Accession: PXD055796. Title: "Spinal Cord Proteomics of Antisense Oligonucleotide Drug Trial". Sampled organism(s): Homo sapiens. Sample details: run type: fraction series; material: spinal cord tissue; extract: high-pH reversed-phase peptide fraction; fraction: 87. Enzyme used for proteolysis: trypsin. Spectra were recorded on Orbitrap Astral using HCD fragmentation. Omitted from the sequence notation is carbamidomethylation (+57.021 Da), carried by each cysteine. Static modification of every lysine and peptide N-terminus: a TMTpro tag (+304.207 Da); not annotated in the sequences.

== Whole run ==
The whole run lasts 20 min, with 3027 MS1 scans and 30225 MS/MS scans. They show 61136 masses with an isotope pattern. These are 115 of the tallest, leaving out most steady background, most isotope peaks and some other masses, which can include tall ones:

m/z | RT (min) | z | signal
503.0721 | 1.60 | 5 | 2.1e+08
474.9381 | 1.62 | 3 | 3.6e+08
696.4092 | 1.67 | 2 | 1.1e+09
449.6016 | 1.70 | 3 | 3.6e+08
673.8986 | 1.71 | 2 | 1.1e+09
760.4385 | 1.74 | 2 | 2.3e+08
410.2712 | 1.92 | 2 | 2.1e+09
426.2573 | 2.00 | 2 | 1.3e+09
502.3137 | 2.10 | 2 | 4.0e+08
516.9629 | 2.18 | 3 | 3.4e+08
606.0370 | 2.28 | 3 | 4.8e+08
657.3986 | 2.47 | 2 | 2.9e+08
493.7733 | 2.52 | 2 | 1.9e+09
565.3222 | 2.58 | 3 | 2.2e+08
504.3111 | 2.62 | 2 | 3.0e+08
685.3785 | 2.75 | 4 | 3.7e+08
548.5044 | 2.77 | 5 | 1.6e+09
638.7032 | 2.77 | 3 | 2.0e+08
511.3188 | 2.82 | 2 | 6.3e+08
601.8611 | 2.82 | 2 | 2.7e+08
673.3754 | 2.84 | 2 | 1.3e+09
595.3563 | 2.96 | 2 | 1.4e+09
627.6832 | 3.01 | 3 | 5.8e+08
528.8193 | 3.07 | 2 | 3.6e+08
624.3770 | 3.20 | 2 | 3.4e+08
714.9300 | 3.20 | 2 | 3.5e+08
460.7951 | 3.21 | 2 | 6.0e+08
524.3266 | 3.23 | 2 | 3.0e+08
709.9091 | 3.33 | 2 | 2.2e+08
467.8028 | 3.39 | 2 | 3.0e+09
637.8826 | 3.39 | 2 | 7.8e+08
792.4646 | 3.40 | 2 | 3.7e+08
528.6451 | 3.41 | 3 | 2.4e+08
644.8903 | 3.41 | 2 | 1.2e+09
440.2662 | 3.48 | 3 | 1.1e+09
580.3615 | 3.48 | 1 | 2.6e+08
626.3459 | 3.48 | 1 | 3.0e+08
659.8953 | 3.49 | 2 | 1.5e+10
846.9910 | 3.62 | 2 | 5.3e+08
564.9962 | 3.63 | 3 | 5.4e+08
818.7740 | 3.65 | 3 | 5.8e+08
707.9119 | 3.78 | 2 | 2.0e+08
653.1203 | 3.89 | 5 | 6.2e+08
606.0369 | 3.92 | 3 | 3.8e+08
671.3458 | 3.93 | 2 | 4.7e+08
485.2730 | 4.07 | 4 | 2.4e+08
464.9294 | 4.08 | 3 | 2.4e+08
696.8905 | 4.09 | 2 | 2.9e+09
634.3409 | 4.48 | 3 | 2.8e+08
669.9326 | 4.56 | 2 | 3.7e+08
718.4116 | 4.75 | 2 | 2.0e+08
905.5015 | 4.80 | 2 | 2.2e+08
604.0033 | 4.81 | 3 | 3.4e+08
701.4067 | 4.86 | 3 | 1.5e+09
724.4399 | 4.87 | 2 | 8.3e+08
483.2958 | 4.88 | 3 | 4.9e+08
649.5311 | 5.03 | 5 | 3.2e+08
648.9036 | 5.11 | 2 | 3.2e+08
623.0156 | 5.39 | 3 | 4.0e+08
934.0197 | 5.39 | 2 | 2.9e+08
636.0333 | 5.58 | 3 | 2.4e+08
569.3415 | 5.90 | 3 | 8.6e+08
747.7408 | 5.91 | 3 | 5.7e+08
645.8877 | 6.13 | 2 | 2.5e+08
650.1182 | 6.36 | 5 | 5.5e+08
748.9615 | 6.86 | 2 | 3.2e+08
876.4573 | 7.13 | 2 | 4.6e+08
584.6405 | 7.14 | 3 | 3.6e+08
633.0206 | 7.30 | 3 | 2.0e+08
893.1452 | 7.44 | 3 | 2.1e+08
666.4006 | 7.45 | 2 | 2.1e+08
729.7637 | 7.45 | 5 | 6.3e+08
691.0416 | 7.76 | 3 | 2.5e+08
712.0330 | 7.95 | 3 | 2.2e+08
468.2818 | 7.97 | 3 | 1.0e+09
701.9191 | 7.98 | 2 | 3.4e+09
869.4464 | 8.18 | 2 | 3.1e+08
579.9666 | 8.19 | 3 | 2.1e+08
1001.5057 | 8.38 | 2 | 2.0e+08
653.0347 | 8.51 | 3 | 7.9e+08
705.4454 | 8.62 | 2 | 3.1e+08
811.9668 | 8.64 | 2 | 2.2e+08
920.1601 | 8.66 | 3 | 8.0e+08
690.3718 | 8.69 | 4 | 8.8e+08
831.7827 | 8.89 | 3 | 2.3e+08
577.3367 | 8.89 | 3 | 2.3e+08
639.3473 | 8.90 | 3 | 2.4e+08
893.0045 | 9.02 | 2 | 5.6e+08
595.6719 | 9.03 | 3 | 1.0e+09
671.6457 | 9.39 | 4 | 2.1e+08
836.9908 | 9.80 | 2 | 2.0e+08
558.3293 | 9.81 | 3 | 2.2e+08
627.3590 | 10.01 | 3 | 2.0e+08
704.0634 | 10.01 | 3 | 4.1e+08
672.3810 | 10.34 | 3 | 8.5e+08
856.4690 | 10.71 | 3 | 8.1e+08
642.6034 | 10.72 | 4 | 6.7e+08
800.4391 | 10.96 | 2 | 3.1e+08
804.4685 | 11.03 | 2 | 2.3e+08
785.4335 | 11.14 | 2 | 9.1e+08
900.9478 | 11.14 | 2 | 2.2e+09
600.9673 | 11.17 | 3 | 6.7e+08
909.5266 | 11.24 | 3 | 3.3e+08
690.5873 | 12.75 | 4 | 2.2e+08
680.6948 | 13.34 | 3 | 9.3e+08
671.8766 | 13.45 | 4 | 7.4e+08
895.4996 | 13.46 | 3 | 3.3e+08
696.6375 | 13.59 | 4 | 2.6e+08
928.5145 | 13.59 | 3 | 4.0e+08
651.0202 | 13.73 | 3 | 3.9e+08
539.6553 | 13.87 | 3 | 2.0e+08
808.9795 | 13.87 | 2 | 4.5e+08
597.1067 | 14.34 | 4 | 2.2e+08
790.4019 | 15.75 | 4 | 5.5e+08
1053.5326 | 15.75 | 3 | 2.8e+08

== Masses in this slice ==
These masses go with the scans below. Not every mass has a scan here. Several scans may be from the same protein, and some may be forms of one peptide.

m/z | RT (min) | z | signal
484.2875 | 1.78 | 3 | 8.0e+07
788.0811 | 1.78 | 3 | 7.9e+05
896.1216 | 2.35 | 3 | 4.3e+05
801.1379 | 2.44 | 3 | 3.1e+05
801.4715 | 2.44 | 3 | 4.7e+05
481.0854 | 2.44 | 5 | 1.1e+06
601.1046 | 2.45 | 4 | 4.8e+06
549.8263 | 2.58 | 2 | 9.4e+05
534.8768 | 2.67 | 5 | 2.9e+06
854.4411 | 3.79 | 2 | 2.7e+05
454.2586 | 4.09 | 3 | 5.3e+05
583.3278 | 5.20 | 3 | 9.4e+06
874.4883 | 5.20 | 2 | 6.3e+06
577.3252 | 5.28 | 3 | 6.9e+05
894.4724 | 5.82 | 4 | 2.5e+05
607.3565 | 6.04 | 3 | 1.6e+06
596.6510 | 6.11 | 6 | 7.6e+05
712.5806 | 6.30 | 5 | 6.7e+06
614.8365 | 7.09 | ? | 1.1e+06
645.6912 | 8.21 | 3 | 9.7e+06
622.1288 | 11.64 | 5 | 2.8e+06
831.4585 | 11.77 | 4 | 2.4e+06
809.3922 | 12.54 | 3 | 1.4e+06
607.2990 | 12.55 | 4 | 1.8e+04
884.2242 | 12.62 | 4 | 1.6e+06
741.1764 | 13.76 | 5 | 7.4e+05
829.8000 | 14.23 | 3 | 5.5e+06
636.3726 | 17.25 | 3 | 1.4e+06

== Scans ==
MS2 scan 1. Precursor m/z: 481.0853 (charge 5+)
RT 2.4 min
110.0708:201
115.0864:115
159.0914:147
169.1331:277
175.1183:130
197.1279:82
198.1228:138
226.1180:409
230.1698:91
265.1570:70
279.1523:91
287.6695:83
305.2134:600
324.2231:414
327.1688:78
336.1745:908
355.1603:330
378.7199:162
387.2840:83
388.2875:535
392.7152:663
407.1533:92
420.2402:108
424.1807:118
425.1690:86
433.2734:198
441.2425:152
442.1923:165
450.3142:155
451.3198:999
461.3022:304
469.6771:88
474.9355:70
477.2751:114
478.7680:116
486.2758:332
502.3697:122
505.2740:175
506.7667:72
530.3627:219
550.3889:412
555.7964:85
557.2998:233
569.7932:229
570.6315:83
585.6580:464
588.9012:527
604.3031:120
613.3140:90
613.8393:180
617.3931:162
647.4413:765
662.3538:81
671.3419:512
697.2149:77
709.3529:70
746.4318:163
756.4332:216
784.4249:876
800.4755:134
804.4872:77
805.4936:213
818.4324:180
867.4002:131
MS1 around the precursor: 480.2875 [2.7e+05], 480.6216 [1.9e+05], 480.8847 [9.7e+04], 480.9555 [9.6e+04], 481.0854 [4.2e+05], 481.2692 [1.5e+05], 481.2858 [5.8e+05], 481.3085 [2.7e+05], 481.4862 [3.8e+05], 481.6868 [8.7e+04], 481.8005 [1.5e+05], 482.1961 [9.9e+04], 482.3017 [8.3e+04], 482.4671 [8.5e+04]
Interpretation: DHNIPQESPKPVK
Estimated confidence: 99%
Marked peaks:
  110.0708 immonium H
  169.1331 int. PV-CO
  197.1279 int. PV
  198.1228 int. PQ-CO
  226.1180 int. PQ
  279.1523 b2++
  305.2134 whole tag
  324.2231 y3++
  327.1688 b3-H2O++
  336.1745 b3++
  355.1603 int. PQE
  392.7152 b4++
  420.2402 b1
  441.2425 b5++
  442.1923 int. PQES
  451.3198 y1
  502.3697 int. PK-CO
  505.2740 b6++
  530.3627 int. PK
  550.3889 y2
  557.2998 b2
  569.7932 b7++
  585.6580 b10+++
  588.9012 y5++
  604.3031 b8-H2O++
  613.3140 b8++
  617.3931 int. SPK
  647.4413 y3
  671.3419 b3
  746.4318 int. ESPK
  756.4332 a4
  784.4249 b4

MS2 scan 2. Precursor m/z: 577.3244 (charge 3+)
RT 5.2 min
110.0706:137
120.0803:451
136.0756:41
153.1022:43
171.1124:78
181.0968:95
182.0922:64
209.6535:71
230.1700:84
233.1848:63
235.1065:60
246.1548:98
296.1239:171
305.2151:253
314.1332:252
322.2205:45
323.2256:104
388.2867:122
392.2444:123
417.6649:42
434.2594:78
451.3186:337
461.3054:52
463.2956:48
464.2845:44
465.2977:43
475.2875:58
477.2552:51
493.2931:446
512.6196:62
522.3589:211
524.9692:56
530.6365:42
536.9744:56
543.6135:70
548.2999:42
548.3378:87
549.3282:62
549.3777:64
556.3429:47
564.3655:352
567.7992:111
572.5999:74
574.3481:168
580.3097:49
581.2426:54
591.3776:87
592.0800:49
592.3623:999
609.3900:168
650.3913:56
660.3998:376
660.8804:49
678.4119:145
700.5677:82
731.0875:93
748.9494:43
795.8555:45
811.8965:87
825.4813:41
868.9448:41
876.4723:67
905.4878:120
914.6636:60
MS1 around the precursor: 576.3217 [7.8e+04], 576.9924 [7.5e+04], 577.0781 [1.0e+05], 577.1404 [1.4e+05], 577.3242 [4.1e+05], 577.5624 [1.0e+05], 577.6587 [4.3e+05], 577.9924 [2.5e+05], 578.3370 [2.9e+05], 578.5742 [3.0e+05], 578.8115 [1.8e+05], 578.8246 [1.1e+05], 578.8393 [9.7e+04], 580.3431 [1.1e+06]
Interpretation: STVPTDFS(-18.01)SAK
Estimated confidence: 80%
Could also be: STVPTDFSS(-18.01)AK - 10%
The site of the modification is ambiguous.
Marked peaks for the first candidate:
  120.0803 immonium F
  296.1239 int. PTD-H2O
  305.2151 whole tag
  314.1332 int. PTD
  392.2444 b1
  451.3186 y1
  465.2977 a2
  475.2875 b2-H2O
  493.2931 b2
  522.3589 y2
  564.3655 a3
  574.3481 b3-H2O
  591.3776 y3-H2O
  592.3623 b3
  609.3900 y3
  660.3998 y4-H2O
  678.4119 y4
  825.4813 y5
  905.4878 b6

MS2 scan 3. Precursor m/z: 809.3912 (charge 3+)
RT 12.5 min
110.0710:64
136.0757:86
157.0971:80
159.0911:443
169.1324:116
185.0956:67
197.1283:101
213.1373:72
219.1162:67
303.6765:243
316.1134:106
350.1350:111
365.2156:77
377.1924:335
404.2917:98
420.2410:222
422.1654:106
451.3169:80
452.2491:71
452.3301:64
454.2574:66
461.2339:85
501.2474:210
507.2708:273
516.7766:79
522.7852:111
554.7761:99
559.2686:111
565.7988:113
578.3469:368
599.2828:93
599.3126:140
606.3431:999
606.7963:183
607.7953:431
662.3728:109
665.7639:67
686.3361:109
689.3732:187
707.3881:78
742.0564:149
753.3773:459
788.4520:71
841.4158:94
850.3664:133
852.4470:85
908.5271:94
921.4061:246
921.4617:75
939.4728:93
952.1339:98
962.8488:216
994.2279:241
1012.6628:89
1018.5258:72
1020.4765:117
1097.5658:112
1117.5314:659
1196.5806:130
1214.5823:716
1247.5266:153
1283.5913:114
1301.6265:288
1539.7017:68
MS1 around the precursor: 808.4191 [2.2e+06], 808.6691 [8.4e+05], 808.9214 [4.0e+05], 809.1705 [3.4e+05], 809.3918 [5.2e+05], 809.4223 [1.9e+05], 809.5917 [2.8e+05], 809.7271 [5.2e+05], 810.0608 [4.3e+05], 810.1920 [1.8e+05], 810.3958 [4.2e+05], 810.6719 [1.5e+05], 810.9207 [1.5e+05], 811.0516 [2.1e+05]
Interpretation: DSVM(+15.99)VSWSPPVASFDYYR
Estimated confidence: 99%
Marked peaks:
  136.0757 immonium Y
  159.0911 immonium W
  169.1324 int. PV-CO
  197.1283 int. PV
  350.1350 int. SFD
  365.2156 int. PPVA
  420.2410 b1
  452.2491 int. PPVAS
  501.2474 y3
  507.2708 b2
  559.2686 y9++
  578.3469 a3
  599.2828 y10-NH3++
  606.3431 b3
  607.7953 y10++
  753.3773 b4
  788.4520 b5-CH4SO
  850.3664 y6
  852.4470 b5
  921.4061 y7
  921.4617 b6-H2O
  939.4728 b6
  1020.4765 y8
  1117.5314 y9
  1196.5806 y10-H2O
  1214.5823 y10
  1283.5913 y11-H2O
  1301.6265 y11

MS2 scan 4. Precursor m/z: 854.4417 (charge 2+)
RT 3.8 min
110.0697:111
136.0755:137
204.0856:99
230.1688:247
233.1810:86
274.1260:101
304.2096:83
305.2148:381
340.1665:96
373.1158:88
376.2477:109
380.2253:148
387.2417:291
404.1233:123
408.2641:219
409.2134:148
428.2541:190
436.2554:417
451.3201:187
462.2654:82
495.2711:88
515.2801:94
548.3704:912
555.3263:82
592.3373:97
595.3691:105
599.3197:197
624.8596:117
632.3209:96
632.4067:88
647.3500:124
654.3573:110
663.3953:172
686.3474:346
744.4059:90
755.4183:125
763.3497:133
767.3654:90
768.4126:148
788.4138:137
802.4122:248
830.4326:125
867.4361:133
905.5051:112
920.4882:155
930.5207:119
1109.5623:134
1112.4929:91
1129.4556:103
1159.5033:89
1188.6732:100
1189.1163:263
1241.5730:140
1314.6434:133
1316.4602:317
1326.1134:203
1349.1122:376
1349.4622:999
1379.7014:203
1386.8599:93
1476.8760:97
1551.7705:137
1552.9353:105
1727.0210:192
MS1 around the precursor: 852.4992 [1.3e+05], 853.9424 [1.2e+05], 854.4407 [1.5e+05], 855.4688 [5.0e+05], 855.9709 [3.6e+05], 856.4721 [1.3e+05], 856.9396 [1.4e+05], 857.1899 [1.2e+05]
Interpretation: MYSTPCDPK selected as M+1
Estimated confidence: 99%
Marked peaks:
  136.0755 immonium Y
  305.2148 whole tag
  373.1158 int. PCD
  408.2641 a1
  436.2554 b1
  451.3201 y1
  548.3704 y2
  599.3197 b2
  663.3953 y3
  686.3474 b3
  920.4882 y5
  1159.5033 b7

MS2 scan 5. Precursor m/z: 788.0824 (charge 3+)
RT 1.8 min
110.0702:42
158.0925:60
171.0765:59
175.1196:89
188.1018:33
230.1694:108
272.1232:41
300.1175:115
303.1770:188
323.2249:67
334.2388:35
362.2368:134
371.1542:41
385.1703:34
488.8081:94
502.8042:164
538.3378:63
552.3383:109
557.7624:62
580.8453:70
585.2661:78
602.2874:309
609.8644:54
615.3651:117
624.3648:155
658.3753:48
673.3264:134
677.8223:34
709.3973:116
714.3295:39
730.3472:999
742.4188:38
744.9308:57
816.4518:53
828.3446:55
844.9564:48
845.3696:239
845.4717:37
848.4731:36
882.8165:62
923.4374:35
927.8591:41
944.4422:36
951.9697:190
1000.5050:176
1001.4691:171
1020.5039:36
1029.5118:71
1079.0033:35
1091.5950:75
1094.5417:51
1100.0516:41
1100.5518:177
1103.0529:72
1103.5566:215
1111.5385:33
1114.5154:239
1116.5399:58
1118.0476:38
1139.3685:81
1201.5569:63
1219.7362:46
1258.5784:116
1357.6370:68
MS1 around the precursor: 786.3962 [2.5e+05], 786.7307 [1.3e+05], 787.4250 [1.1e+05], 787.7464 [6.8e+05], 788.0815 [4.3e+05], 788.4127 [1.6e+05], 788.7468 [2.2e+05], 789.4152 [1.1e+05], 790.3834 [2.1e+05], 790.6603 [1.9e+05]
Interpretation: GPAGERGAPGPAGPRGAAGEP(+15.99)GR
Estimated confidence: 25%
Marked peaks:
  158.0925 y1-NH3
  175.1196 y1
  300.1175 int. GEP(+15.99)
  334.2388 a1
  362.2368 b1
  371.1542 int. AGEP(+15.99)
  585.2661 y6-NH3
  602.2874 y6
  673.3264 y7
  730.3472 y8
  845.4717 b16++
  1000.5050 b20-H2O++
  1094.5417 b22++
  1111.5385 y12

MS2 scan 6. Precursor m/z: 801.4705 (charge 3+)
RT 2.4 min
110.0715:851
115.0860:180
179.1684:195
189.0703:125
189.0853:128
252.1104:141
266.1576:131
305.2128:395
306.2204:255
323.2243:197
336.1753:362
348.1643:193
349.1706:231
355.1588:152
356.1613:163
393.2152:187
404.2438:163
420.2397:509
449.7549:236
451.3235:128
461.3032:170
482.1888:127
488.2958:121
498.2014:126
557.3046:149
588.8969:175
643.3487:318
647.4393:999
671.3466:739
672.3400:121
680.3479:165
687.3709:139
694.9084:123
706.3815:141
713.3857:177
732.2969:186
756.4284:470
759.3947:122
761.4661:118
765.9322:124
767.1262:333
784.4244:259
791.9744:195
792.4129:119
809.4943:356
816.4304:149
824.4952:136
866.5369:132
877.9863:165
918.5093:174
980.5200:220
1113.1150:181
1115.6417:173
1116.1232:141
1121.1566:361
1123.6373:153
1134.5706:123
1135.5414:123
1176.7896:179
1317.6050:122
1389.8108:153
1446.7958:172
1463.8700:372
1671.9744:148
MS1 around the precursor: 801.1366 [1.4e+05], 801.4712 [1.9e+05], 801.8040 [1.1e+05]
Interpretation: DHNIPQESPKPVK selected as M+1
Estimated confidence: 99%
Marked peaks:
  110.0715 immonium H
  305.2128 whole tag
  336.1753 b3++
  355.1588 int. PQE
  420.2397 b1
  451.3235 y1
  557.3046 b2
  588.8969 y5++
  643.3487 a3
  647.4393 y3
  671.3466 b3
  756.4284 a4
  784.4244 b4
  809.4943 y9++
  877.9863 b10++
  1176.7896 y5

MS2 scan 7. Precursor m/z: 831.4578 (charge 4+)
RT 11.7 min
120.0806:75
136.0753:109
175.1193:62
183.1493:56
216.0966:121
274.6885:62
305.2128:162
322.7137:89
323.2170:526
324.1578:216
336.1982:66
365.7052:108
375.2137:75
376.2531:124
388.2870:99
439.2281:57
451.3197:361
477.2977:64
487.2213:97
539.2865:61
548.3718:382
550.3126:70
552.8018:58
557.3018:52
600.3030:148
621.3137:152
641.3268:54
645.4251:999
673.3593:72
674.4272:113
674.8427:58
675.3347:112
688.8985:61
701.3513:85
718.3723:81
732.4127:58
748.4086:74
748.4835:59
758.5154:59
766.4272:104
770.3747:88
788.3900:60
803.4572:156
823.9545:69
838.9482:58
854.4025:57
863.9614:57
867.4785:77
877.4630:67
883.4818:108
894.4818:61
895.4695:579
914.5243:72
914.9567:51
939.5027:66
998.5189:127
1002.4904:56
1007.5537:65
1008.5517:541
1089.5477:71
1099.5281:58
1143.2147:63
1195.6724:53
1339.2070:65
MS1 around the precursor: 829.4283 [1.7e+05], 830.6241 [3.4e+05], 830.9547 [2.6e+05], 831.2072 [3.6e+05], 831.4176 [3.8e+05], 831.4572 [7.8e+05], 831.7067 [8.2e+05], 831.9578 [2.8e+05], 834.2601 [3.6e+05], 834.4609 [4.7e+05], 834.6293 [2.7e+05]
Interpretation: ATSTTELPPEYLTSPLSQQSQLPPK selected as M+1
Estimated confidence: 90%
Marked peaks:
  136.0753 immonium Y
  216.0966 int. SQ
  274.6885 y2++
  305.2128 whole tag
  323.2170 y3++
  324.1578 int. PPE
  376.2531 b1
  451.3197 y1
  477.2977 b2
  487.2213 int. PPEY
  548.3718 y2
  600.3030 int. PPEYL
  641.3268 int. PLSQQS
  645.4251 y3
  701.3513 int. PPEYLT
  748.4086 b5-H2O
  758.5154 y4
  766.4272 b5
  867.4785 a6
  877.4630 b6-H2O
  895.4695 b6
  914.5243 y14++
  1008.5517 b7

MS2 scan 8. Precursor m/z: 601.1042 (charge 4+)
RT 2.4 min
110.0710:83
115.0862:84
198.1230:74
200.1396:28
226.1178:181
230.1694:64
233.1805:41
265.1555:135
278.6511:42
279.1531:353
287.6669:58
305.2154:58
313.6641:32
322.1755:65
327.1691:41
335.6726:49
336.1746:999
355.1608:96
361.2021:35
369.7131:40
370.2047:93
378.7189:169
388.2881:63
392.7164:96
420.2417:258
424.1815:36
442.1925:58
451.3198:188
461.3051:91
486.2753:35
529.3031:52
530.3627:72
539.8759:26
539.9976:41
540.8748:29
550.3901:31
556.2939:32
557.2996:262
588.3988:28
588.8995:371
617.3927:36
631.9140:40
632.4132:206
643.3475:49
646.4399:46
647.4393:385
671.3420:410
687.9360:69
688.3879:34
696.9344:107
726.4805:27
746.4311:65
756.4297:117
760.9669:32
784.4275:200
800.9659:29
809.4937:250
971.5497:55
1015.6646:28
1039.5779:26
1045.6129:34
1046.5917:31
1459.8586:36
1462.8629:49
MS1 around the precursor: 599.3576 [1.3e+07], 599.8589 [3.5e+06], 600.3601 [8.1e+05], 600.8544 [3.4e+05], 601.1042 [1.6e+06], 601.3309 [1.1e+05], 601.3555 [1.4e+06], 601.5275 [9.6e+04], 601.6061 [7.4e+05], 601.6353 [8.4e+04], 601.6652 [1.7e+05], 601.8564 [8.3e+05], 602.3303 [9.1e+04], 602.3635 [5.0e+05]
The same neutral mass as scan 1, at another charge and at about the same time. The peaks in common include that scan's b3, b3++, b4, b4++, y1, y2, y3 and y5++.
Interpretation: DHNIPQESPKPVK
Estimated confidence: 99%
Marked peaks:
  110.0710 immonium H
  198.1230 int. PQ-CO
  226.1178 int. PQ
  279.1531 b2++
  305.2154 whole tag
  327.1691 b3-H2O++
  336.1746 b3++
  355.1608 int. PQE
  392.7164 b4++
  420.2417 b1
  442.1925 int. PQES
  451.3198 y1
  529.3031 a2
  530.3627 int. PK
  539.9976 y9+++
  550.3901 y2
  557.2996 b2
  588.8995 y5++
  617.3927 int. SPK
  632.4132 y6++
  643.3475 a3
  647.4393 y3
  671.3420 b3
  687.9360 y7-H2O++
  696.9344 y7++
  726.4805 int. PKPV
  746.4311 int. ESPK
  756.4297 a4
  760.9669 y8++
  784.4275 b4
  809.4937 y9++
  971.5497 int. PQESPK

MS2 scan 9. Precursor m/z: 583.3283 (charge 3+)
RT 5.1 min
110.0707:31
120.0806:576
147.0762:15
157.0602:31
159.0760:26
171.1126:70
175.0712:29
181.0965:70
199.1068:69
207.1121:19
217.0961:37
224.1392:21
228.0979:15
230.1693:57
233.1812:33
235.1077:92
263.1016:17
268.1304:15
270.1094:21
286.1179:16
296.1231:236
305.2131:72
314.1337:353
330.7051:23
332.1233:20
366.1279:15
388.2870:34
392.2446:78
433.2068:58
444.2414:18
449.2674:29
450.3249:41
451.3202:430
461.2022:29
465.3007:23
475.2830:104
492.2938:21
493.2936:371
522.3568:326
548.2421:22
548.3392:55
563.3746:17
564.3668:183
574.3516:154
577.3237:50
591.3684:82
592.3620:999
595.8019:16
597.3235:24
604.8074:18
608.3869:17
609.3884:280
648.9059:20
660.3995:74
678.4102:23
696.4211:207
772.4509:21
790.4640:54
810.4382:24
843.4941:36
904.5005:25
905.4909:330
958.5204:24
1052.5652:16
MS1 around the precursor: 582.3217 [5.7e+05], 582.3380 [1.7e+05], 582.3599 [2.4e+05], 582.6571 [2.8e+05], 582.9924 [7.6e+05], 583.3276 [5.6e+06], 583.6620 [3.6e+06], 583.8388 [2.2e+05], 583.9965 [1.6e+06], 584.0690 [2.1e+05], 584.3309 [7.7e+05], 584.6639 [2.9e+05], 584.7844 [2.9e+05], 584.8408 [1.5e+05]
Interpretation: STVPTDFSSAK
Estimated confidence: 99%
Marked peaks:
  120.0806 immonium F
  147.0762 int. SS-CO
  157.0602 int. SS-H2O
  159.0760 int. SA
  171.1126 int. PT-CO
  175.0712 int. SS
  181.0965 int. PT-H2O
  199.1068 int. PT
  207.1121 int. FS-CO
  217.0961 int. FS-H2O
  235.1077 int. FS
  263.1016 int. DF
  296.1231 int. PTD-H2O
  305.2131 whole tag
  314.1337 int. PTD
  392.2446 b1
  451.3202 y1
  461.2022 int. PTDF
  465.3007 a2
  475.2830 b2-H2O
  493.2936 b2
  522.3568 y2
  564.3668 a3
  574.3516 b3-H2O
  577.3237 precursor-H2O+++
  592.3620 b3
  609.3884 y3
  678.4102 y4-H2O
  696.4211 y4
  772.4509 b5-H2O
  790.4640 b5
  843.4941 y5
  905.4909 b6
  958.5204 y6
  1052.5652 b7

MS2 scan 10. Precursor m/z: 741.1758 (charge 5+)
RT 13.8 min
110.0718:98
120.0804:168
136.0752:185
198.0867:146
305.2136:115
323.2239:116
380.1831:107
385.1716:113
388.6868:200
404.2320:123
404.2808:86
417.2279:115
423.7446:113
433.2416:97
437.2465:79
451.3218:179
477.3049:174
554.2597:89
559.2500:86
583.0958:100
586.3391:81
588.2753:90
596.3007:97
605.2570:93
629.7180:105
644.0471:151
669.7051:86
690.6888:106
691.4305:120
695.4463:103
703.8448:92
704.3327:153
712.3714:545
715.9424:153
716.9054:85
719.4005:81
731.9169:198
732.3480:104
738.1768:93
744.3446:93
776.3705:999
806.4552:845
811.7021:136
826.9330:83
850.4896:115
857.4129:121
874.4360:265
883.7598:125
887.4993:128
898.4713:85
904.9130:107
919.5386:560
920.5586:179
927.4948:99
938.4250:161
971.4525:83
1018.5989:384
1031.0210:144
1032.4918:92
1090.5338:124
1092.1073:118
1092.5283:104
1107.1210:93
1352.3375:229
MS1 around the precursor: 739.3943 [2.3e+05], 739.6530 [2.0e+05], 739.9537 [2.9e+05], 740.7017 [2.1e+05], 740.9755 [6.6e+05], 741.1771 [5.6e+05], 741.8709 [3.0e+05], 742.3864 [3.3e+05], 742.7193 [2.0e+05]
Interpretation: ATLTDLVPGTEYGVGISAVMN(+0.98)SQQSVPATM(+15.99)NAR selected as M+2
Estimated confidence: 65%
Could also be: ATLTDLVPGTEYGVGISAVMNSQ(+0.98)QSVPATM(+15.99)NAR selected as M+2 - 20%
Marked peaks for the first candidate:
  136.0752 immonium Y
  305.2136 whole tag
  385.1716 int. PGTE
  388.6868 y7++
  477.3049 b2
  605.2570 int. PGTEYG
  691.4305 b4
  712.3714 y7-CH4SO
  776.3705 y7
  806.4552 b5
  857.4129 y8-H2O
  898.4713 y9-CH4SO
  904.9130 y17++
  919.5386 b6
  1018.5989 b7
  1090.5338 y10

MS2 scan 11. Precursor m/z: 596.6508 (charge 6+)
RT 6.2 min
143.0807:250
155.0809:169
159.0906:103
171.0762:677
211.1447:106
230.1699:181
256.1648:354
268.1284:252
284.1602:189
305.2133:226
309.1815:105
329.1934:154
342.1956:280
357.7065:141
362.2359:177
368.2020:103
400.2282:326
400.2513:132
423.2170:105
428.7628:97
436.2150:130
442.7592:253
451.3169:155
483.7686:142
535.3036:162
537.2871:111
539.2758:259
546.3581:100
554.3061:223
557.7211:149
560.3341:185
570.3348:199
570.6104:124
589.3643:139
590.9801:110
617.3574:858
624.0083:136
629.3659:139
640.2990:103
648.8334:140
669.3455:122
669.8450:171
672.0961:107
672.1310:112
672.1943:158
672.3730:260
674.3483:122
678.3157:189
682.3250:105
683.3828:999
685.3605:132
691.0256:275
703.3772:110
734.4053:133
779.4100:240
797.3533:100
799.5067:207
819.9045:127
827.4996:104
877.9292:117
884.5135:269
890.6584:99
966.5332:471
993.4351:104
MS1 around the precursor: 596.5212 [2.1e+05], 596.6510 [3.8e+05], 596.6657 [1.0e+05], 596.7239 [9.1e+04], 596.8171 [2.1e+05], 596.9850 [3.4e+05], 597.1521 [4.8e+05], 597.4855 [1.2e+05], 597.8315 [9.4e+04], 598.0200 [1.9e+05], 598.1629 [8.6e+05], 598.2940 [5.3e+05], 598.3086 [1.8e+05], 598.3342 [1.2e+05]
Interpretation: GPTGPIGP(+15.99)P(+15.99)GPAGQP(+15.99)GDKGEGGAP(+15.99)GLP(+15.99)GIAGPR
Estimated confidence: 20%
Could also be: GPTGPIGPP(+15.99)GP(+15.99)AGQP(+15.99)GDKGEGGAP(+15.99)GLP(+15.99)GIAGPR - 20%
The site of the modification is ambiguous.
Marked peaks for the first candidate:
  268.1284 int. P(+15.99)GP
  284.1602 int. IGP(+15.99)
  305.2133 whole tag
  329.1934 y3
  342.1956 y7++
  362.2359 b1
  400.2282 y4
  483.7686 y10++
  560.3341 b3
  570.3348 y6
  589.3643 a4
  617.3574 b4
  669.3455 y15++
  669.8450 y15++ isotope
  683.3828 y7
  827.4996 b6
  884.5135 b7
  966.5332 y10

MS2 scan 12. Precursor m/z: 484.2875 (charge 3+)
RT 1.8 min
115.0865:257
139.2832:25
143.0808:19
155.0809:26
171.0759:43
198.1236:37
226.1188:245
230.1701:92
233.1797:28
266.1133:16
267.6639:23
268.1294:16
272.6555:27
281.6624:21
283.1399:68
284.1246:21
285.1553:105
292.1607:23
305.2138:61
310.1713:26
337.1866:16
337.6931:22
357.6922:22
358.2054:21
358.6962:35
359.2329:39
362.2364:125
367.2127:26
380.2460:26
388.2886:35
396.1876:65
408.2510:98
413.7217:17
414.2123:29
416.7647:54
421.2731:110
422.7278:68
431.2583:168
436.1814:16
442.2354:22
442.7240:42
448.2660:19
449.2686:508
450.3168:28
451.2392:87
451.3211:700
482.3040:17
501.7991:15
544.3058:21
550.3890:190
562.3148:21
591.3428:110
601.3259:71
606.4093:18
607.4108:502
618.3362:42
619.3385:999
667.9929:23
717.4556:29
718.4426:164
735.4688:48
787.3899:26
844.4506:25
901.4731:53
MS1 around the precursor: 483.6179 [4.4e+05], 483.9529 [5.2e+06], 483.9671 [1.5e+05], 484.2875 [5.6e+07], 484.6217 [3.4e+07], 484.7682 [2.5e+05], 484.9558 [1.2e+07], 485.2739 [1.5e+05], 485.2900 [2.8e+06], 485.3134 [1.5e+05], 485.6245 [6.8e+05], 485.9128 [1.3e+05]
Interpretation: GSP(+15.99)GPQGVK
Estimated confidence: 90%
Marked peaks:
  143.0808 int. P(+15.99)G-CO
  155.0809 int. GP
  171.0759 int. P(+15.99)G
  198.1236 int. PQ-CO
  226.1188 int. PQ
  268.1294 int. P(+15.99)GP
  283.1399 int. GPQ
  285.1553 int. QGV
  305.2138 whole tag
  362.2364 b1
  396.1876 int. P(+15.99)GPQ
  408.2510 y5-NH3++
  416.7647 y5++
  421.2731 a2
  431.2583 b2-H2O
  449.2686 b2
  451.3211 y1
  501.7991 y7++
  544.3058 b3-H2O
  550.3890 y2
  562.3148 b3
  591.3428 a4
  601.3259 b4-H2O
  607.4108 y3
  619.3385 b4
  717.4556 y4-H2O
  718.4426 y4-NH3
  735.4688 y4
  844.4506 b6
  901.4731 b7

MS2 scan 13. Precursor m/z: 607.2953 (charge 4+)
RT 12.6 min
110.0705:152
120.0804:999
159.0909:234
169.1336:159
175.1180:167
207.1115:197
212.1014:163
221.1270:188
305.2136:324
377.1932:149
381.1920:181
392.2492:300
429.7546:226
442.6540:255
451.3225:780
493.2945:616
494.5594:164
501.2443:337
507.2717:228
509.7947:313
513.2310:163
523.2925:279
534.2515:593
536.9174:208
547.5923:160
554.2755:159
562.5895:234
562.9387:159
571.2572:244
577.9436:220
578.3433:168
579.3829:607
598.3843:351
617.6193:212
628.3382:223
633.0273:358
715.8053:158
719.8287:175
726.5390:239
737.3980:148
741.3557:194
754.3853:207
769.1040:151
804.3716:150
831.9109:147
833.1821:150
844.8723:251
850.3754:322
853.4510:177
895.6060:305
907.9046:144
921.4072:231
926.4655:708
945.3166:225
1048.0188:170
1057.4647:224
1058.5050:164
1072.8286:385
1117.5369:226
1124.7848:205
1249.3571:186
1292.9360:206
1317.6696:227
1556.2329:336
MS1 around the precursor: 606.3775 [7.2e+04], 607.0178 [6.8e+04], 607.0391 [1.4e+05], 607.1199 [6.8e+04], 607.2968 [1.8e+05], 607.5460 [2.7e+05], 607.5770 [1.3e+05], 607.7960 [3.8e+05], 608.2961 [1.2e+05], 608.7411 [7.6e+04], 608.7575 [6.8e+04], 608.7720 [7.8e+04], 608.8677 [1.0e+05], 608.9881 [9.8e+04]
Same neutral mass as scan 3, in a different charge state and at about the same time. Shared peaks include scan 3's b2, y3, y6, y7 and y9.
Interpretation: DSVM(+15.99)VSWSPPVASFDYYR
Estimated confidence: 90%
Marked peaks:
  120.0804 immonium F
  159.0909 immonium W
  175.1180 y1
  305.2136 whole tag
  392.2492 a1
  501.2443 y3
  507.2717 b2
  578.3433 a3
  850.3754 y6
  921.4072 y7
  1117.5369 y9

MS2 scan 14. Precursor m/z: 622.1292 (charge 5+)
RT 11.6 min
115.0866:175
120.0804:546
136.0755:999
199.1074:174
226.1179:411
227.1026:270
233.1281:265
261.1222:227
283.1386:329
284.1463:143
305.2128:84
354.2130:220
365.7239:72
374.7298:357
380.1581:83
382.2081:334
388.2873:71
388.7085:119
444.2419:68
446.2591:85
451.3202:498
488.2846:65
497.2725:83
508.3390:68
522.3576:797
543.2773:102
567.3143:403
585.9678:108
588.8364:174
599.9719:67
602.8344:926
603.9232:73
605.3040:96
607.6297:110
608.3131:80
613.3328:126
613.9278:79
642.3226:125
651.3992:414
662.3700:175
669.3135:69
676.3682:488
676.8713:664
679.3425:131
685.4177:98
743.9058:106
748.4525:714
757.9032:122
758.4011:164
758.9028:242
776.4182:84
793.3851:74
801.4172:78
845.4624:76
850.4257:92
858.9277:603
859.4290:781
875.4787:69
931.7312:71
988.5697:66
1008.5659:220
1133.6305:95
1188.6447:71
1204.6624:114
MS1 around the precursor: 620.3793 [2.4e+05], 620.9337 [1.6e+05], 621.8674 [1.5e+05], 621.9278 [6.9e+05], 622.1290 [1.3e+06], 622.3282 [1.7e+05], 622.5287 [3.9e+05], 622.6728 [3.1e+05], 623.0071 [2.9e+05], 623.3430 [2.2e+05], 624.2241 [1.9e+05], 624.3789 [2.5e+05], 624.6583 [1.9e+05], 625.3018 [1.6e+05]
Interpretation: RGPFELEAFYSDPQGVPYPEAK selected as M+1
Estimated confidence: 99%
Marked peaks:
  120.0804 immonium F
  136.0755 immonium Y
  199.1074 int. PE-CO
  226.1179 int. PQ
  227.1026 int. PE
  233.1281 int. PY-CO
  261.1222 int. PY
  283.1386 int. PQG
  305.2128 whole tag
  365.7239 y4-H2O++
  374.7298 y4++
  382.2081 int. PQGV
  446.2591 b5++
  451.3202 y1
  522.3576 y2
  567.3143 b7++
  602.8344 b8++
  642.3226 int. PQGVPY
  651.3992 y3
  676.3682 b9++
  676.8713 b9++ isotope
  743.9058 y11-H2O++
  748.4525 y4
  757.9032 b10++
  758.4011 b10++ isotope
  758.9028 b10++ 2nd isotope
  801.4172 b11++
  850.4257 b12-NH3++
  858.9277 b12++
  859.4290 b12++ isotope
  1008.5659 y6
  1133.6305 b7
  1204.6624 b8

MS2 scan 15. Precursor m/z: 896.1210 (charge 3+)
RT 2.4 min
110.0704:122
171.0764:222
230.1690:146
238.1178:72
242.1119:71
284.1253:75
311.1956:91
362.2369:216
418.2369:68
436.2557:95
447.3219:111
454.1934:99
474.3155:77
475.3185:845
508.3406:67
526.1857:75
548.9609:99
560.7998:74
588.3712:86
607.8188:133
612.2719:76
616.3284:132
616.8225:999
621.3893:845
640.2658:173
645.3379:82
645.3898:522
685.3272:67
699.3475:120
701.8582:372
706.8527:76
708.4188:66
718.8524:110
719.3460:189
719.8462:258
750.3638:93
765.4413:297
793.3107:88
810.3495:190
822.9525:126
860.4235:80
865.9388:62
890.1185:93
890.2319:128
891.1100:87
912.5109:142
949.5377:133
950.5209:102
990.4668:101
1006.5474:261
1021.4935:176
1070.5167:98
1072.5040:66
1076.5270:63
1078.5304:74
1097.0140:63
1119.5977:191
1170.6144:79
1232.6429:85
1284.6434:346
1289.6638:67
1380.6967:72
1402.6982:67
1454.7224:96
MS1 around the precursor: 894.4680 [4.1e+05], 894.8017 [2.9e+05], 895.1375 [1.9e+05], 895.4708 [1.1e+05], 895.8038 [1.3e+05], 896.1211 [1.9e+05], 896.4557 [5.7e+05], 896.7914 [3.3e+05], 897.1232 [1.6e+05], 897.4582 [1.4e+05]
Interpretation: GLP(+15.99)GPP(+15.99)GSNGNP(+15.99)GP(+15.99)P(+15.99)GPSGSP(+15.99)GK
Estimated confidence: 70%
Marked peaks:
  171.0764 int. P(+15.99)G
  242.1119 int. GPS
  284.1253 int. P(+15.99)GP(+15.99)
  311.1956 y3++
  362.2369 b1
  447.3219 a2
  454.1934 int. P(+15.99)GP(+15.99)P(+15.99)G
  475.3185 b2
  508.3406 y2
  588.3712 b3
  607.8188 y10-H2O++
  616.8225 y10++
  621.3893 y3
  645.3379 y11++
  645.3898 b4
  701.8582 y12++
  708.4188 y4
  750.3638 y13-NH3++
  765.4413 y5
  890.1185 precursor-H2O+++
  912.5109 b7
  949.5377 y7
  1006.5474 y8
  1021.4935 y19++
  1119.5977 y9
  1170.6144 b10
  1232.6429 y10
  1284.6434 b11
  1289.6638 y11
  1402.6982 y12
  1454.7224 b13

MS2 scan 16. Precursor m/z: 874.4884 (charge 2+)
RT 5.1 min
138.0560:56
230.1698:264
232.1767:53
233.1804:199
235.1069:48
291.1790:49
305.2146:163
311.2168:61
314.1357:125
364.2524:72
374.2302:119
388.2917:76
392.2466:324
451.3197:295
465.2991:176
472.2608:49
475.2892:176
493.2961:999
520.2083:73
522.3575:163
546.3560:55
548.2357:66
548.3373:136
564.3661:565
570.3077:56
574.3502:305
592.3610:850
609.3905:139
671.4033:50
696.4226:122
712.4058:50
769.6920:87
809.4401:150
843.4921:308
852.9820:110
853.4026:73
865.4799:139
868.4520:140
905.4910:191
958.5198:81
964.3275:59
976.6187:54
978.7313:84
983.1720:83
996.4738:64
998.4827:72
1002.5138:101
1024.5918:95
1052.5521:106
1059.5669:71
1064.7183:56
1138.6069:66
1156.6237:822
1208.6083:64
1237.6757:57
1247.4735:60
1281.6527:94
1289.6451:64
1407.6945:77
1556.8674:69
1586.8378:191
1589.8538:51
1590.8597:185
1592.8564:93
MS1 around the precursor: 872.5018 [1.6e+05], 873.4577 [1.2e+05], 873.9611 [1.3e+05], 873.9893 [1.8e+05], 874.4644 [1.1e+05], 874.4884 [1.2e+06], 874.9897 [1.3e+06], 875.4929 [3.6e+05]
Same neutral mass as scan 9, in a different charge state and at about the same time. Recurring here: scan 9's b6, b7, y1, y2, y3, y4, y5 and y6.
Interpretation: STVPTDFSSAK
Estimated confidence: 99%
Marked peaks:
  235.1069 int. FS
  305.2146 whole tag
  314.1357 int. PTD
  364.2524 a1
  392.2466 b1
  451.3197 y1
  465.2991 a2
  475.2892 b2-H2O
  493.2961 b2
  522.3575 y2
  548.2357 int. PTDFS
  564.3661 a3
  574.3502 b3-H2O
  592.3610 b3
  609.3905 y3
  671.4033 b4-H2O
  696.4226 y4
  843.4921 y5
  865.4799 precursor-H2O++
  905.4910 b6
  958.5198 y6
  1052.5521 b7
  1059.5669 y7
  1138.6069 y8-H2O
  1156.6237 y8
  1208.6083 b9-H2O
  1237.6757 y9-H2O

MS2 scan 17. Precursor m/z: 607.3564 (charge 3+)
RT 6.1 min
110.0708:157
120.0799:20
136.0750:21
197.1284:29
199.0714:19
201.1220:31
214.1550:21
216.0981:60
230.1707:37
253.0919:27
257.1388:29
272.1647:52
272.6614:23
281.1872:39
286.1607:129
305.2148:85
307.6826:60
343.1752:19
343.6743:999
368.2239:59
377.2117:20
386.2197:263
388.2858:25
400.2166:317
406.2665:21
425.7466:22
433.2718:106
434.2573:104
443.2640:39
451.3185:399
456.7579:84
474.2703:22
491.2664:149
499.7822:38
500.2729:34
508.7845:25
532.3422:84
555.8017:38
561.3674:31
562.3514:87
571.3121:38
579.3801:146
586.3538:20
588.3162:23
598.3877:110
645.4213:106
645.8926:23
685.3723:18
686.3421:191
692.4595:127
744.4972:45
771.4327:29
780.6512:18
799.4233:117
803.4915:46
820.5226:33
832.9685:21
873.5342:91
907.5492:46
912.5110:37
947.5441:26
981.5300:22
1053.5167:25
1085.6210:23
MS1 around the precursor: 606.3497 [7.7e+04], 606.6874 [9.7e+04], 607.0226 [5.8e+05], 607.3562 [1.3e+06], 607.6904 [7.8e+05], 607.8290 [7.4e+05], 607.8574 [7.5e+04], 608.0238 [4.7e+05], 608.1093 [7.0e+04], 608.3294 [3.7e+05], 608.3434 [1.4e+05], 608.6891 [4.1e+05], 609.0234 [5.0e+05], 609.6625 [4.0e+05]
Interpretation: EHDILSQLQK selected as M+1
Estimated confidence: 99%
Marked peaks:
  110.0708 immonium H
  201.1220 int. LS
  216.0981 int. SQ
  253.0919 int. HD
  286.1607 b2++
  305.2148 whole tag
  343.6743 b3++
  400.2166 b4++
  406.2665 a1
  434.2573 b1
  451.3185 y1
  456.7579 b5++
  491.2664 b6-H2O++
  500.2729 b6++
  561.3674 y2-H2O
  562.3514 y2-NH3
  571.3121 b2
  579.3801 y2
  686.3421 b3
  692.4595 y3
  771.4327 a4
  799.4233 b4
  803.4915 y4-NH3
  820.5226 y4
  907.5492 y5
  912.5110 b5
  981.5300 b6-H2O

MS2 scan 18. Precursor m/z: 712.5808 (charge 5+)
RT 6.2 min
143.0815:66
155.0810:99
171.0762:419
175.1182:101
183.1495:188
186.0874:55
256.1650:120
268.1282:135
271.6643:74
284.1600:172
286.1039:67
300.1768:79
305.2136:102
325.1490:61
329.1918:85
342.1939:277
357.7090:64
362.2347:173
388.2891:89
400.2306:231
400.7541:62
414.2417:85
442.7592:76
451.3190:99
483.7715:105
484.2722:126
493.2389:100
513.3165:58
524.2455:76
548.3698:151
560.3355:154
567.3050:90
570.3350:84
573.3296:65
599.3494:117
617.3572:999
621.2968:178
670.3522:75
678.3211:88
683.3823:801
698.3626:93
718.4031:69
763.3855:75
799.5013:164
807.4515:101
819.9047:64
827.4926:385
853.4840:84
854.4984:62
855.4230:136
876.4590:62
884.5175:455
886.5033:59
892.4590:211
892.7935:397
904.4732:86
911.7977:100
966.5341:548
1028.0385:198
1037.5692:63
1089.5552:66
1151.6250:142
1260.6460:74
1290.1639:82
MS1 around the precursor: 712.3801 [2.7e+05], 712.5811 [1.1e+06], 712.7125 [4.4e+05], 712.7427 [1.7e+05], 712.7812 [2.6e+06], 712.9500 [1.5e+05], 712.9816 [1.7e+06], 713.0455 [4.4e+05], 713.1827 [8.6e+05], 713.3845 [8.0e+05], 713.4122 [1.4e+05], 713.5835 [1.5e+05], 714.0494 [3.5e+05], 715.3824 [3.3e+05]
Interpretation: GPTGPIGPP(+15.99)GPAGQP(+15.99)GDKGEGGAP(+15.99)GLP(+15.99)GIAGPR
Estimated confidence: 60%
Marked peaks:
  143.0815 int. P(+15.99)G-CO
  155.0810 int. GP
  171.0762 int. P(+15.99)G
  175.1182 y1
  186.0874 int. GQ
  268.1282 int. GPP(+15.99)
  284.1600 int. P(+15.99)GL
  286.1039 int. P(+15.99)GD
  305.2136 whole tag
  325.1490 int. GPP(+15.99)G
  329.1918 y3
  342.1939 y7++
  362.2347 b1
  400.2306 y4
  483.7715 y10++
  484.2722 y10++ isotope
  493.2389 int. PP(+15.99)GPAG
  513.3165 y5
  524.2455 int. P(+15.99)GPAGQ
  560.3355 b3
  570.3350 y6
  599.3494 b4-H2O
  617.3572 b4
  683.3823 y7
  718.4031 int. P(+15.99)GDK
  799.5013 a6
  827.4926 b6
  853.4840 y9
  884.5175 b7
  892.4590 y26+++
  892.7935 y26+++ isotope
  904.4732 int. P(+15.99)GDKGE
  966.5341 y10
  1028.0385 y19++
  1037.5692 y11
  1151.6250 b10

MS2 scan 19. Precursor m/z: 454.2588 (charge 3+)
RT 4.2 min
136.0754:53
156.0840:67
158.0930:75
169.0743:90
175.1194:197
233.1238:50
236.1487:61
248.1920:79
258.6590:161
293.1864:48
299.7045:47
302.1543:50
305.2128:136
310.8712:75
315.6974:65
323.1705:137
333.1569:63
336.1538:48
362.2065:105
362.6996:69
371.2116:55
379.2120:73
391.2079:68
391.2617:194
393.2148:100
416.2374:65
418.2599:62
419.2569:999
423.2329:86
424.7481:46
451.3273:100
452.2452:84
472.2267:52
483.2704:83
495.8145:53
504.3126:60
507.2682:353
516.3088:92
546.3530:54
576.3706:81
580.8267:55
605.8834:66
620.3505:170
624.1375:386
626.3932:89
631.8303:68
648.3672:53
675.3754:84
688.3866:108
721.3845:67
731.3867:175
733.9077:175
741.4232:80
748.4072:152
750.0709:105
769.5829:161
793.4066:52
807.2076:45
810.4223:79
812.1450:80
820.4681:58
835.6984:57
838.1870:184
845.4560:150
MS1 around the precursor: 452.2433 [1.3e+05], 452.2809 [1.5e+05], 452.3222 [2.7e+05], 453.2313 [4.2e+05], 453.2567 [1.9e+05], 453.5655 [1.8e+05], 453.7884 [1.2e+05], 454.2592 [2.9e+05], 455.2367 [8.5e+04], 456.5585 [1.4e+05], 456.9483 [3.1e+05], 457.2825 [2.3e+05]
Interpretation: NPPQLQGFR
Estimated confidence: 99%
Marked peaks:
  158.0930 y1-NH3
  175.1194 y1
  305.2128 whole tag
  323.1705 int. PPQ
  333.1569 int. QGF
  379.2120 y3
  391.2617 a1
  419.2569 b1
  423.2329 y7++
  507.2682 y4
  516.3088 b2
  620.3505 y5
  731.3867 y6-NH3
  741.4232 b4
  748.4072 y6
  845.4560 y7

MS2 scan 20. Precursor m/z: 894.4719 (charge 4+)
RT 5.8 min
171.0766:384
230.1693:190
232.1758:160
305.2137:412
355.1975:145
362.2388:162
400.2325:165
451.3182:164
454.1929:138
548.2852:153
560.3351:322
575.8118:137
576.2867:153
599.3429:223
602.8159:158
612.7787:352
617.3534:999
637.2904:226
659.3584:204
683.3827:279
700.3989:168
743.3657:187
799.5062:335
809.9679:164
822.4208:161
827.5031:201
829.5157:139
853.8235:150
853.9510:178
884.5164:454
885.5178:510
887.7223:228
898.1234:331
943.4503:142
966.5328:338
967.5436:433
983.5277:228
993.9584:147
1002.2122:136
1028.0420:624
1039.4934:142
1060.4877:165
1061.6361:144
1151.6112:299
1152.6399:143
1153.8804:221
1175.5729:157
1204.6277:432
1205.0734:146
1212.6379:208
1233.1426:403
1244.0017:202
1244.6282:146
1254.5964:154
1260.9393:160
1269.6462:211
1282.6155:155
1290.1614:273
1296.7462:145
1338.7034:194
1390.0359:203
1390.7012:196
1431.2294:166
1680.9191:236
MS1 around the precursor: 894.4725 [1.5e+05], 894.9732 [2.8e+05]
Interpretation: GPTGPIGP(+15.99)P(+15.99)GPAGQP(+15.99)GDKGEGGAP(+15.99)GLP(+15.99)GIAGPR
Estimated confidence: 35%
Marked peaks:
  305.2137 whole tag
  355.1975 int. AP(+15.99)GL
  362.2388 b1
  400.2325 y4
  560.3351 b3
  599.3429 b4-H2O
  617.3534 b4
  683.3827 y7
  822.4208 y24+++
  827.5031 b6
  884.5164 b7
  885.5178 b7 isotope
  966.5328 y10
  1028.0420 y19++
  1151.6112 y13
  1204.6277 y23++
  1212.6379 b20++
  1233.1426 y24++
  1269.6462 b22++
  1431.2294 y28++

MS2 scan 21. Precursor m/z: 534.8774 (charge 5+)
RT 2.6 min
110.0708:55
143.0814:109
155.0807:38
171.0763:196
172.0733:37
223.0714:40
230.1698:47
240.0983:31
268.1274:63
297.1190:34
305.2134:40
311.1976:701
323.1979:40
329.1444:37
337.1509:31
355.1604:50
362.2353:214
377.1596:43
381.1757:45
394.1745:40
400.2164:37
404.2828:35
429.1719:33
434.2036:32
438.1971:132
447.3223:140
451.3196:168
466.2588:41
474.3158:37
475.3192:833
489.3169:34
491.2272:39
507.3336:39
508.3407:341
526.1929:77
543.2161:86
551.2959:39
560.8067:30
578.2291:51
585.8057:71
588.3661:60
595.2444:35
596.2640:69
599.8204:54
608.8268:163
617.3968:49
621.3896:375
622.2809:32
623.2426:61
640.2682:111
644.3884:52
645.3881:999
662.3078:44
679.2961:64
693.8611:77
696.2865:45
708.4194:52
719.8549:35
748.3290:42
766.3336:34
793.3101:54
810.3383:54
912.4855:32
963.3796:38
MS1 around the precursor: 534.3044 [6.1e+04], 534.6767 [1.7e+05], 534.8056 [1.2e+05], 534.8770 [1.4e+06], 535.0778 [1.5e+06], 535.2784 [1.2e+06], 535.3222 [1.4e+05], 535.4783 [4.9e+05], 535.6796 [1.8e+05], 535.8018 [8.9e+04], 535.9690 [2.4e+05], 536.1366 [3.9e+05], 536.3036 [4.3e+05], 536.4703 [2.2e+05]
Interpretation: GLP(+15.99)GPP(+15.99)GSNGNP(+15.99)GPP(+15.99)GPSGSP(+15.99)GK
Estimated confidence: 30%
Marked peaks:
  143.0814 int. P(+15.99)G-CO
  155.0807 int. GP
  171.0763 int. P(+15.99)G
  172.0733 int. NG
  268.1274 int. P(+15.99)GP
  305.2134 whole tag
  311.1976 y3++
  329.1444 int. PSGS
  355.1604 int. PP(+15.99)GS
  362.2353 b1
  381.1757 int. P(+15.99)GPP(+15.99)
  429.1719 int. P(+15.99)GSNG
  438.1971 int. P(+15.99)GPP(+15.99)G
  447.3223 a2
  451.3196 y1
  466.2588 y7-H2O++
  475.3192 b2
  508.3407 y2
  543.2161 int. P(+15.99)GSNGN
  551.2959 y9-H2O++
  588.3661 b3
  599.8204 y10-H2O++
  608.8268 y10++
  617.3968 a4
  621.3896 y3
  645.3881 b4
  693.8611 y12++
  708.4194 y4

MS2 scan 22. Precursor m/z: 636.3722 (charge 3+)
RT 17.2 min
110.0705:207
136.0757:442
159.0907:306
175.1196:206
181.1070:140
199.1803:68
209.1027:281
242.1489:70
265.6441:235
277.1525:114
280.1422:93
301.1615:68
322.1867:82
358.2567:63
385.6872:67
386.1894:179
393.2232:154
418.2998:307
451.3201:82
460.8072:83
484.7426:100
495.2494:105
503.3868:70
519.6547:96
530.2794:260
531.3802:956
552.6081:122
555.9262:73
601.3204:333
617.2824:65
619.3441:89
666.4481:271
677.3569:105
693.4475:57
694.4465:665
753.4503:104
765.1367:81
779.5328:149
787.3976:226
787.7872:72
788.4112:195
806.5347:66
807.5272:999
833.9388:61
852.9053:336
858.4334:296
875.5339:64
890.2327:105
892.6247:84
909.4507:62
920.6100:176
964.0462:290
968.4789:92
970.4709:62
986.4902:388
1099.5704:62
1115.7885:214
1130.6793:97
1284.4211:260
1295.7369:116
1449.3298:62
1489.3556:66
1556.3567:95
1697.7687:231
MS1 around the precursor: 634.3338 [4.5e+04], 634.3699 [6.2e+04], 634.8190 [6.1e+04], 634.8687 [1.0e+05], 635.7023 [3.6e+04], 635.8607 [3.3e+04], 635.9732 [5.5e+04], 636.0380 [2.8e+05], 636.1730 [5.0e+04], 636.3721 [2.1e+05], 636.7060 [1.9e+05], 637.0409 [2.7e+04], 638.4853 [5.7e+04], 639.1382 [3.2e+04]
Interpretation: ILYLIQAWAHAFR selected as M+1
Estimated confidence: 99%
Marked peaks:
  110.0705 immonium H
  136.0757 immonium Y
  159.0907 immonium W
  175.1196 y1
  181.1070 int. AH-CO
  209.1027 int. AH
  242.1489 int. IQ
  265.6441 y4++
  277.1525 int. LY
  301.1615 y5++
  322.1867 y2
  385.6872 y6-NH3++
  386.1894 y6-NH3++ isotope
  393.2232 y3
  418.2998 b1
  503.3868 a2
  530.2794 y4
  531.3802 b2
  601.3204 y5
  666.4481 a3
  694.4465 b3
  779.5328 a4
  787.3976 y6
  807.5272 b4
  858.4334 y7
  920.6100 b5
  986.4902 y8
  1099.5704 y9

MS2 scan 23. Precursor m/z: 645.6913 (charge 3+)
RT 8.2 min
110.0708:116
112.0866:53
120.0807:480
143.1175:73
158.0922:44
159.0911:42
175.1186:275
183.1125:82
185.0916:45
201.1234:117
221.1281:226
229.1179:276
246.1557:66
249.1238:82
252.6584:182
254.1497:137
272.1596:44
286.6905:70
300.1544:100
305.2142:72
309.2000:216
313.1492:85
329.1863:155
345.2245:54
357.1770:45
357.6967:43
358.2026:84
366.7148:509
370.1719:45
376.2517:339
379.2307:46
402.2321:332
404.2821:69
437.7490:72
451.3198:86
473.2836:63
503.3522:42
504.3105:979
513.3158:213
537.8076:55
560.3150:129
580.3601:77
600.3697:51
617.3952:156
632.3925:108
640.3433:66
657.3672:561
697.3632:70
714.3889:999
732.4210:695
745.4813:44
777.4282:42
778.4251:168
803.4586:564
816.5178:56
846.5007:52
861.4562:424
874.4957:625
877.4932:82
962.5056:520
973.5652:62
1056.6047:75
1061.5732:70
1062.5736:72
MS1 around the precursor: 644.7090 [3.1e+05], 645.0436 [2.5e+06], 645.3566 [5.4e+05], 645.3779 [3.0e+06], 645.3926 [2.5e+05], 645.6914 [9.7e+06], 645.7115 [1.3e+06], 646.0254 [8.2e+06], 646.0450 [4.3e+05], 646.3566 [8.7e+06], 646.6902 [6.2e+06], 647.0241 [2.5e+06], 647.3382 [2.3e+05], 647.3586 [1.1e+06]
Interpretation: AQLDAAVTFGPSQVAR
Estimated confidence: 99%
Marked peaks:
  112.0866 immonium R-NH3
  120.0807 immonium F
  158.0922 y1-NH3
  175.1186 y1
  183.1125 int. VT-H2O
  185.0916 int. PS
  201.1234 int. VT
  221.1281 int. TF-CO
  229.1179 int. LD
  246.1557 y2
  249.1238 int. TF
  254.1497 int. AVT-H2O
  272.1596 int. AVT
  300.1544 int. LDA
  305.2142 whole tag
  313.1492 int. PSQ
  329.1863 y6++
  345.2245 y3
  357.1770 int. QLD
  357.6967 y7++
  370.1719 int. GPSQ
  376.2517 b1
  473.2836 y4
  504.3105 b2
  560.3150 y5
  600.3697 b3-NH3
  617.3952 b3
  640.3433 y6-NH3
  657.3672 y6
  697.3632 y7-NH3
  714.3889 y7
  732.4210 b4
  803.4586 b5
  846.5007 a6
  861.4562 y8
  874.4957 b6
  962.5056 y9
  973.5652 b7
  1056.6047 b8-H2O
  1061.5732 y10
  1062.5736 y10 isotope

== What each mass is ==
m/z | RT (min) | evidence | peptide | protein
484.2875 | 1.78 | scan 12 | GSP(+15.99)GPQGVK | COL3A1
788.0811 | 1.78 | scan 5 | GPAGERGAPGPAGPRGAAGEP(+15.99)GR (only a guess) | COL3A1, if the peptide is right
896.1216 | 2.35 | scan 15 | GLP(+15.99)GPP(+15.99)GSNGNP(+15.99)GP(+15.99)P(+15.99)GPSGSP(+15.99)GK (uncertain) | COL3A1, if the peptide is right
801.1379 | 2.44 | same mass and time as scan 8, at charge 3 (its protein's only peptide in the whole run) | DHNIPQESPKPVK | MYH10 (or a close relative) (rests on one peptide)
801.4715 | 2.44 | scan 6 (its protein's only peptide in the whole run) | DHNIPQESPKPVK selected as M+1 | MYH10 (or a close relative) (rests on one peptide)
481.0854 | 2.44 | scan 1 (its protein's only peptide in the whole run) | DHNIPQESPKPVK | MYH10 (or a close relative) (rests on one peptide)
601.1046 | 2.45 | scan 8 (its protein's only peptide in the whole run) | DHNIPQESPKPVK | MYH10 (or a close relative) (rests on one peptide)
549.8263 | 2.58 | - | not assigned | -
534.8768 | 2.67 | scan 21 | GLP(+15.99)GPP(+15.99)GSNGNP(+15.99)GPP(+15.99)GPSGSP(+15.99)GK (only a guess) | COL3A1, if the peptide is right
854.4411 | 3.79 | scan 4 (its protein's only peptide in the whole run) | MYSTPCDPK selected as M+1 | PARP9 (rests on one peptide)
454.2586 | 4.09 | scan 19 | NPPQLQGFR | STAT2
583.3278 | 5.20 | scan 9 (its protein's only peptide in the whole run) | STVPTDFSSAK | CD47 (rests on one peptide)
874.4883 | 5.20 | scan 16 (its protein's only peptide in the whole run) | STVPTDFSSAK | CD47 (rests on one peptide)
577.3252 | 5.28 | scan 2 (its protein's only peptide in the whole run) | STVPTDFS(-18.01)SAK (site uncertain) | CD47 (rests on one peptide)
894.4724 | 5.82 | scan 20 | GPTGPIGP(+15.99)P(+15.99)GPAGQP(+15.99)GDKGEGGAP(+15.99)GLP(+15.99)GIAGPR (only a guess) | COL3A1, if the peptide is right
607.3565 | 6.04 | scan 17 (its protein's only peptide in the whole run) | EHDILSQLQK selected as M+1 | PARP9 (rests on one peptide)
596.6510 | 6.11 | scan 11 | GPTGPIGP(+15.99)P(+15.99)GPAGQP(+15.99)GDKGEGGAP(+15.99)GLP(+15.99)GIAGPR (only a guess) | COL3A1, if the peptide is right
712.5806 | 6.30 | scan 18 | GPTGPIGPP(+15.99)GPAGQP(+15.99)GDKGEGGAP(+15.99)GLP(+15.99)GIAGPR (uncertain) | COL3A1, if the peptide is right
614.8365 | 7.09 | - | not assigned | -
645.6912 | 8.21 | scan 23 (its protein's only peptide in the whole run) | AQLDAAVTFGPSQVAR | ARSA (rests on one peptide)
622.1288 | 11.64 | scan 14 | RGPFELEAFYSDPQGVPYPEAK selected as M+1 | HSPH1
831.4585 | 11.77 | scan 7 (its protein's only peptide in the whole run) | ATSTTELPPEYLTSPLSQQSQLPPK selected as M+1 | HGS (rests on one peptide)
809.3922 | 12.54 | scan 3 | DSVM(+15.99)VSWSPPVASFDYYR | TNR
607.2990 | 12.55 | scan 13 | DSVM(+15.99)VSWSPPVASFDYYR | TNR
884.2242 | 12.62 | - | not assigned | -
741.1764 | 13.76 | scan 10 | ATLTDLVPGTEYGVGISAVMN(+0.98)SQQSVPATM(+15.99)NAR selected as M+2 (uncertain) | TNR
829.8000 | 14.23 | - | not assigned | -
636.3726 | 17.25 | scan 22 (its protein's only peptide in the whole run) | ILYLIQAWAHAFR selected as M+1 | HGS (rests on one peptide)

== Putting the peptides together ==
- Scans 3, 10 and 13: 2 peptides of Tenascin-R (TNR, Q92752). These scans cover residues 651-683 and 878-895 of its 1358 residues.
- Scans 4 and 17: 2 peptides of Protein mono-ADP-ribosyltransferase PARP9 (PARP9, Q8IXQ6). These scans cover residues 558-567 and 723-731 of its 854 residues.
- Scans 7 and 22: 2 peptides of Hepatocyte growth factor-regulated tyrosine kinase substrate (HGS, O14964). These scans cover residues 108-120 and 227-251 of its 777 residues.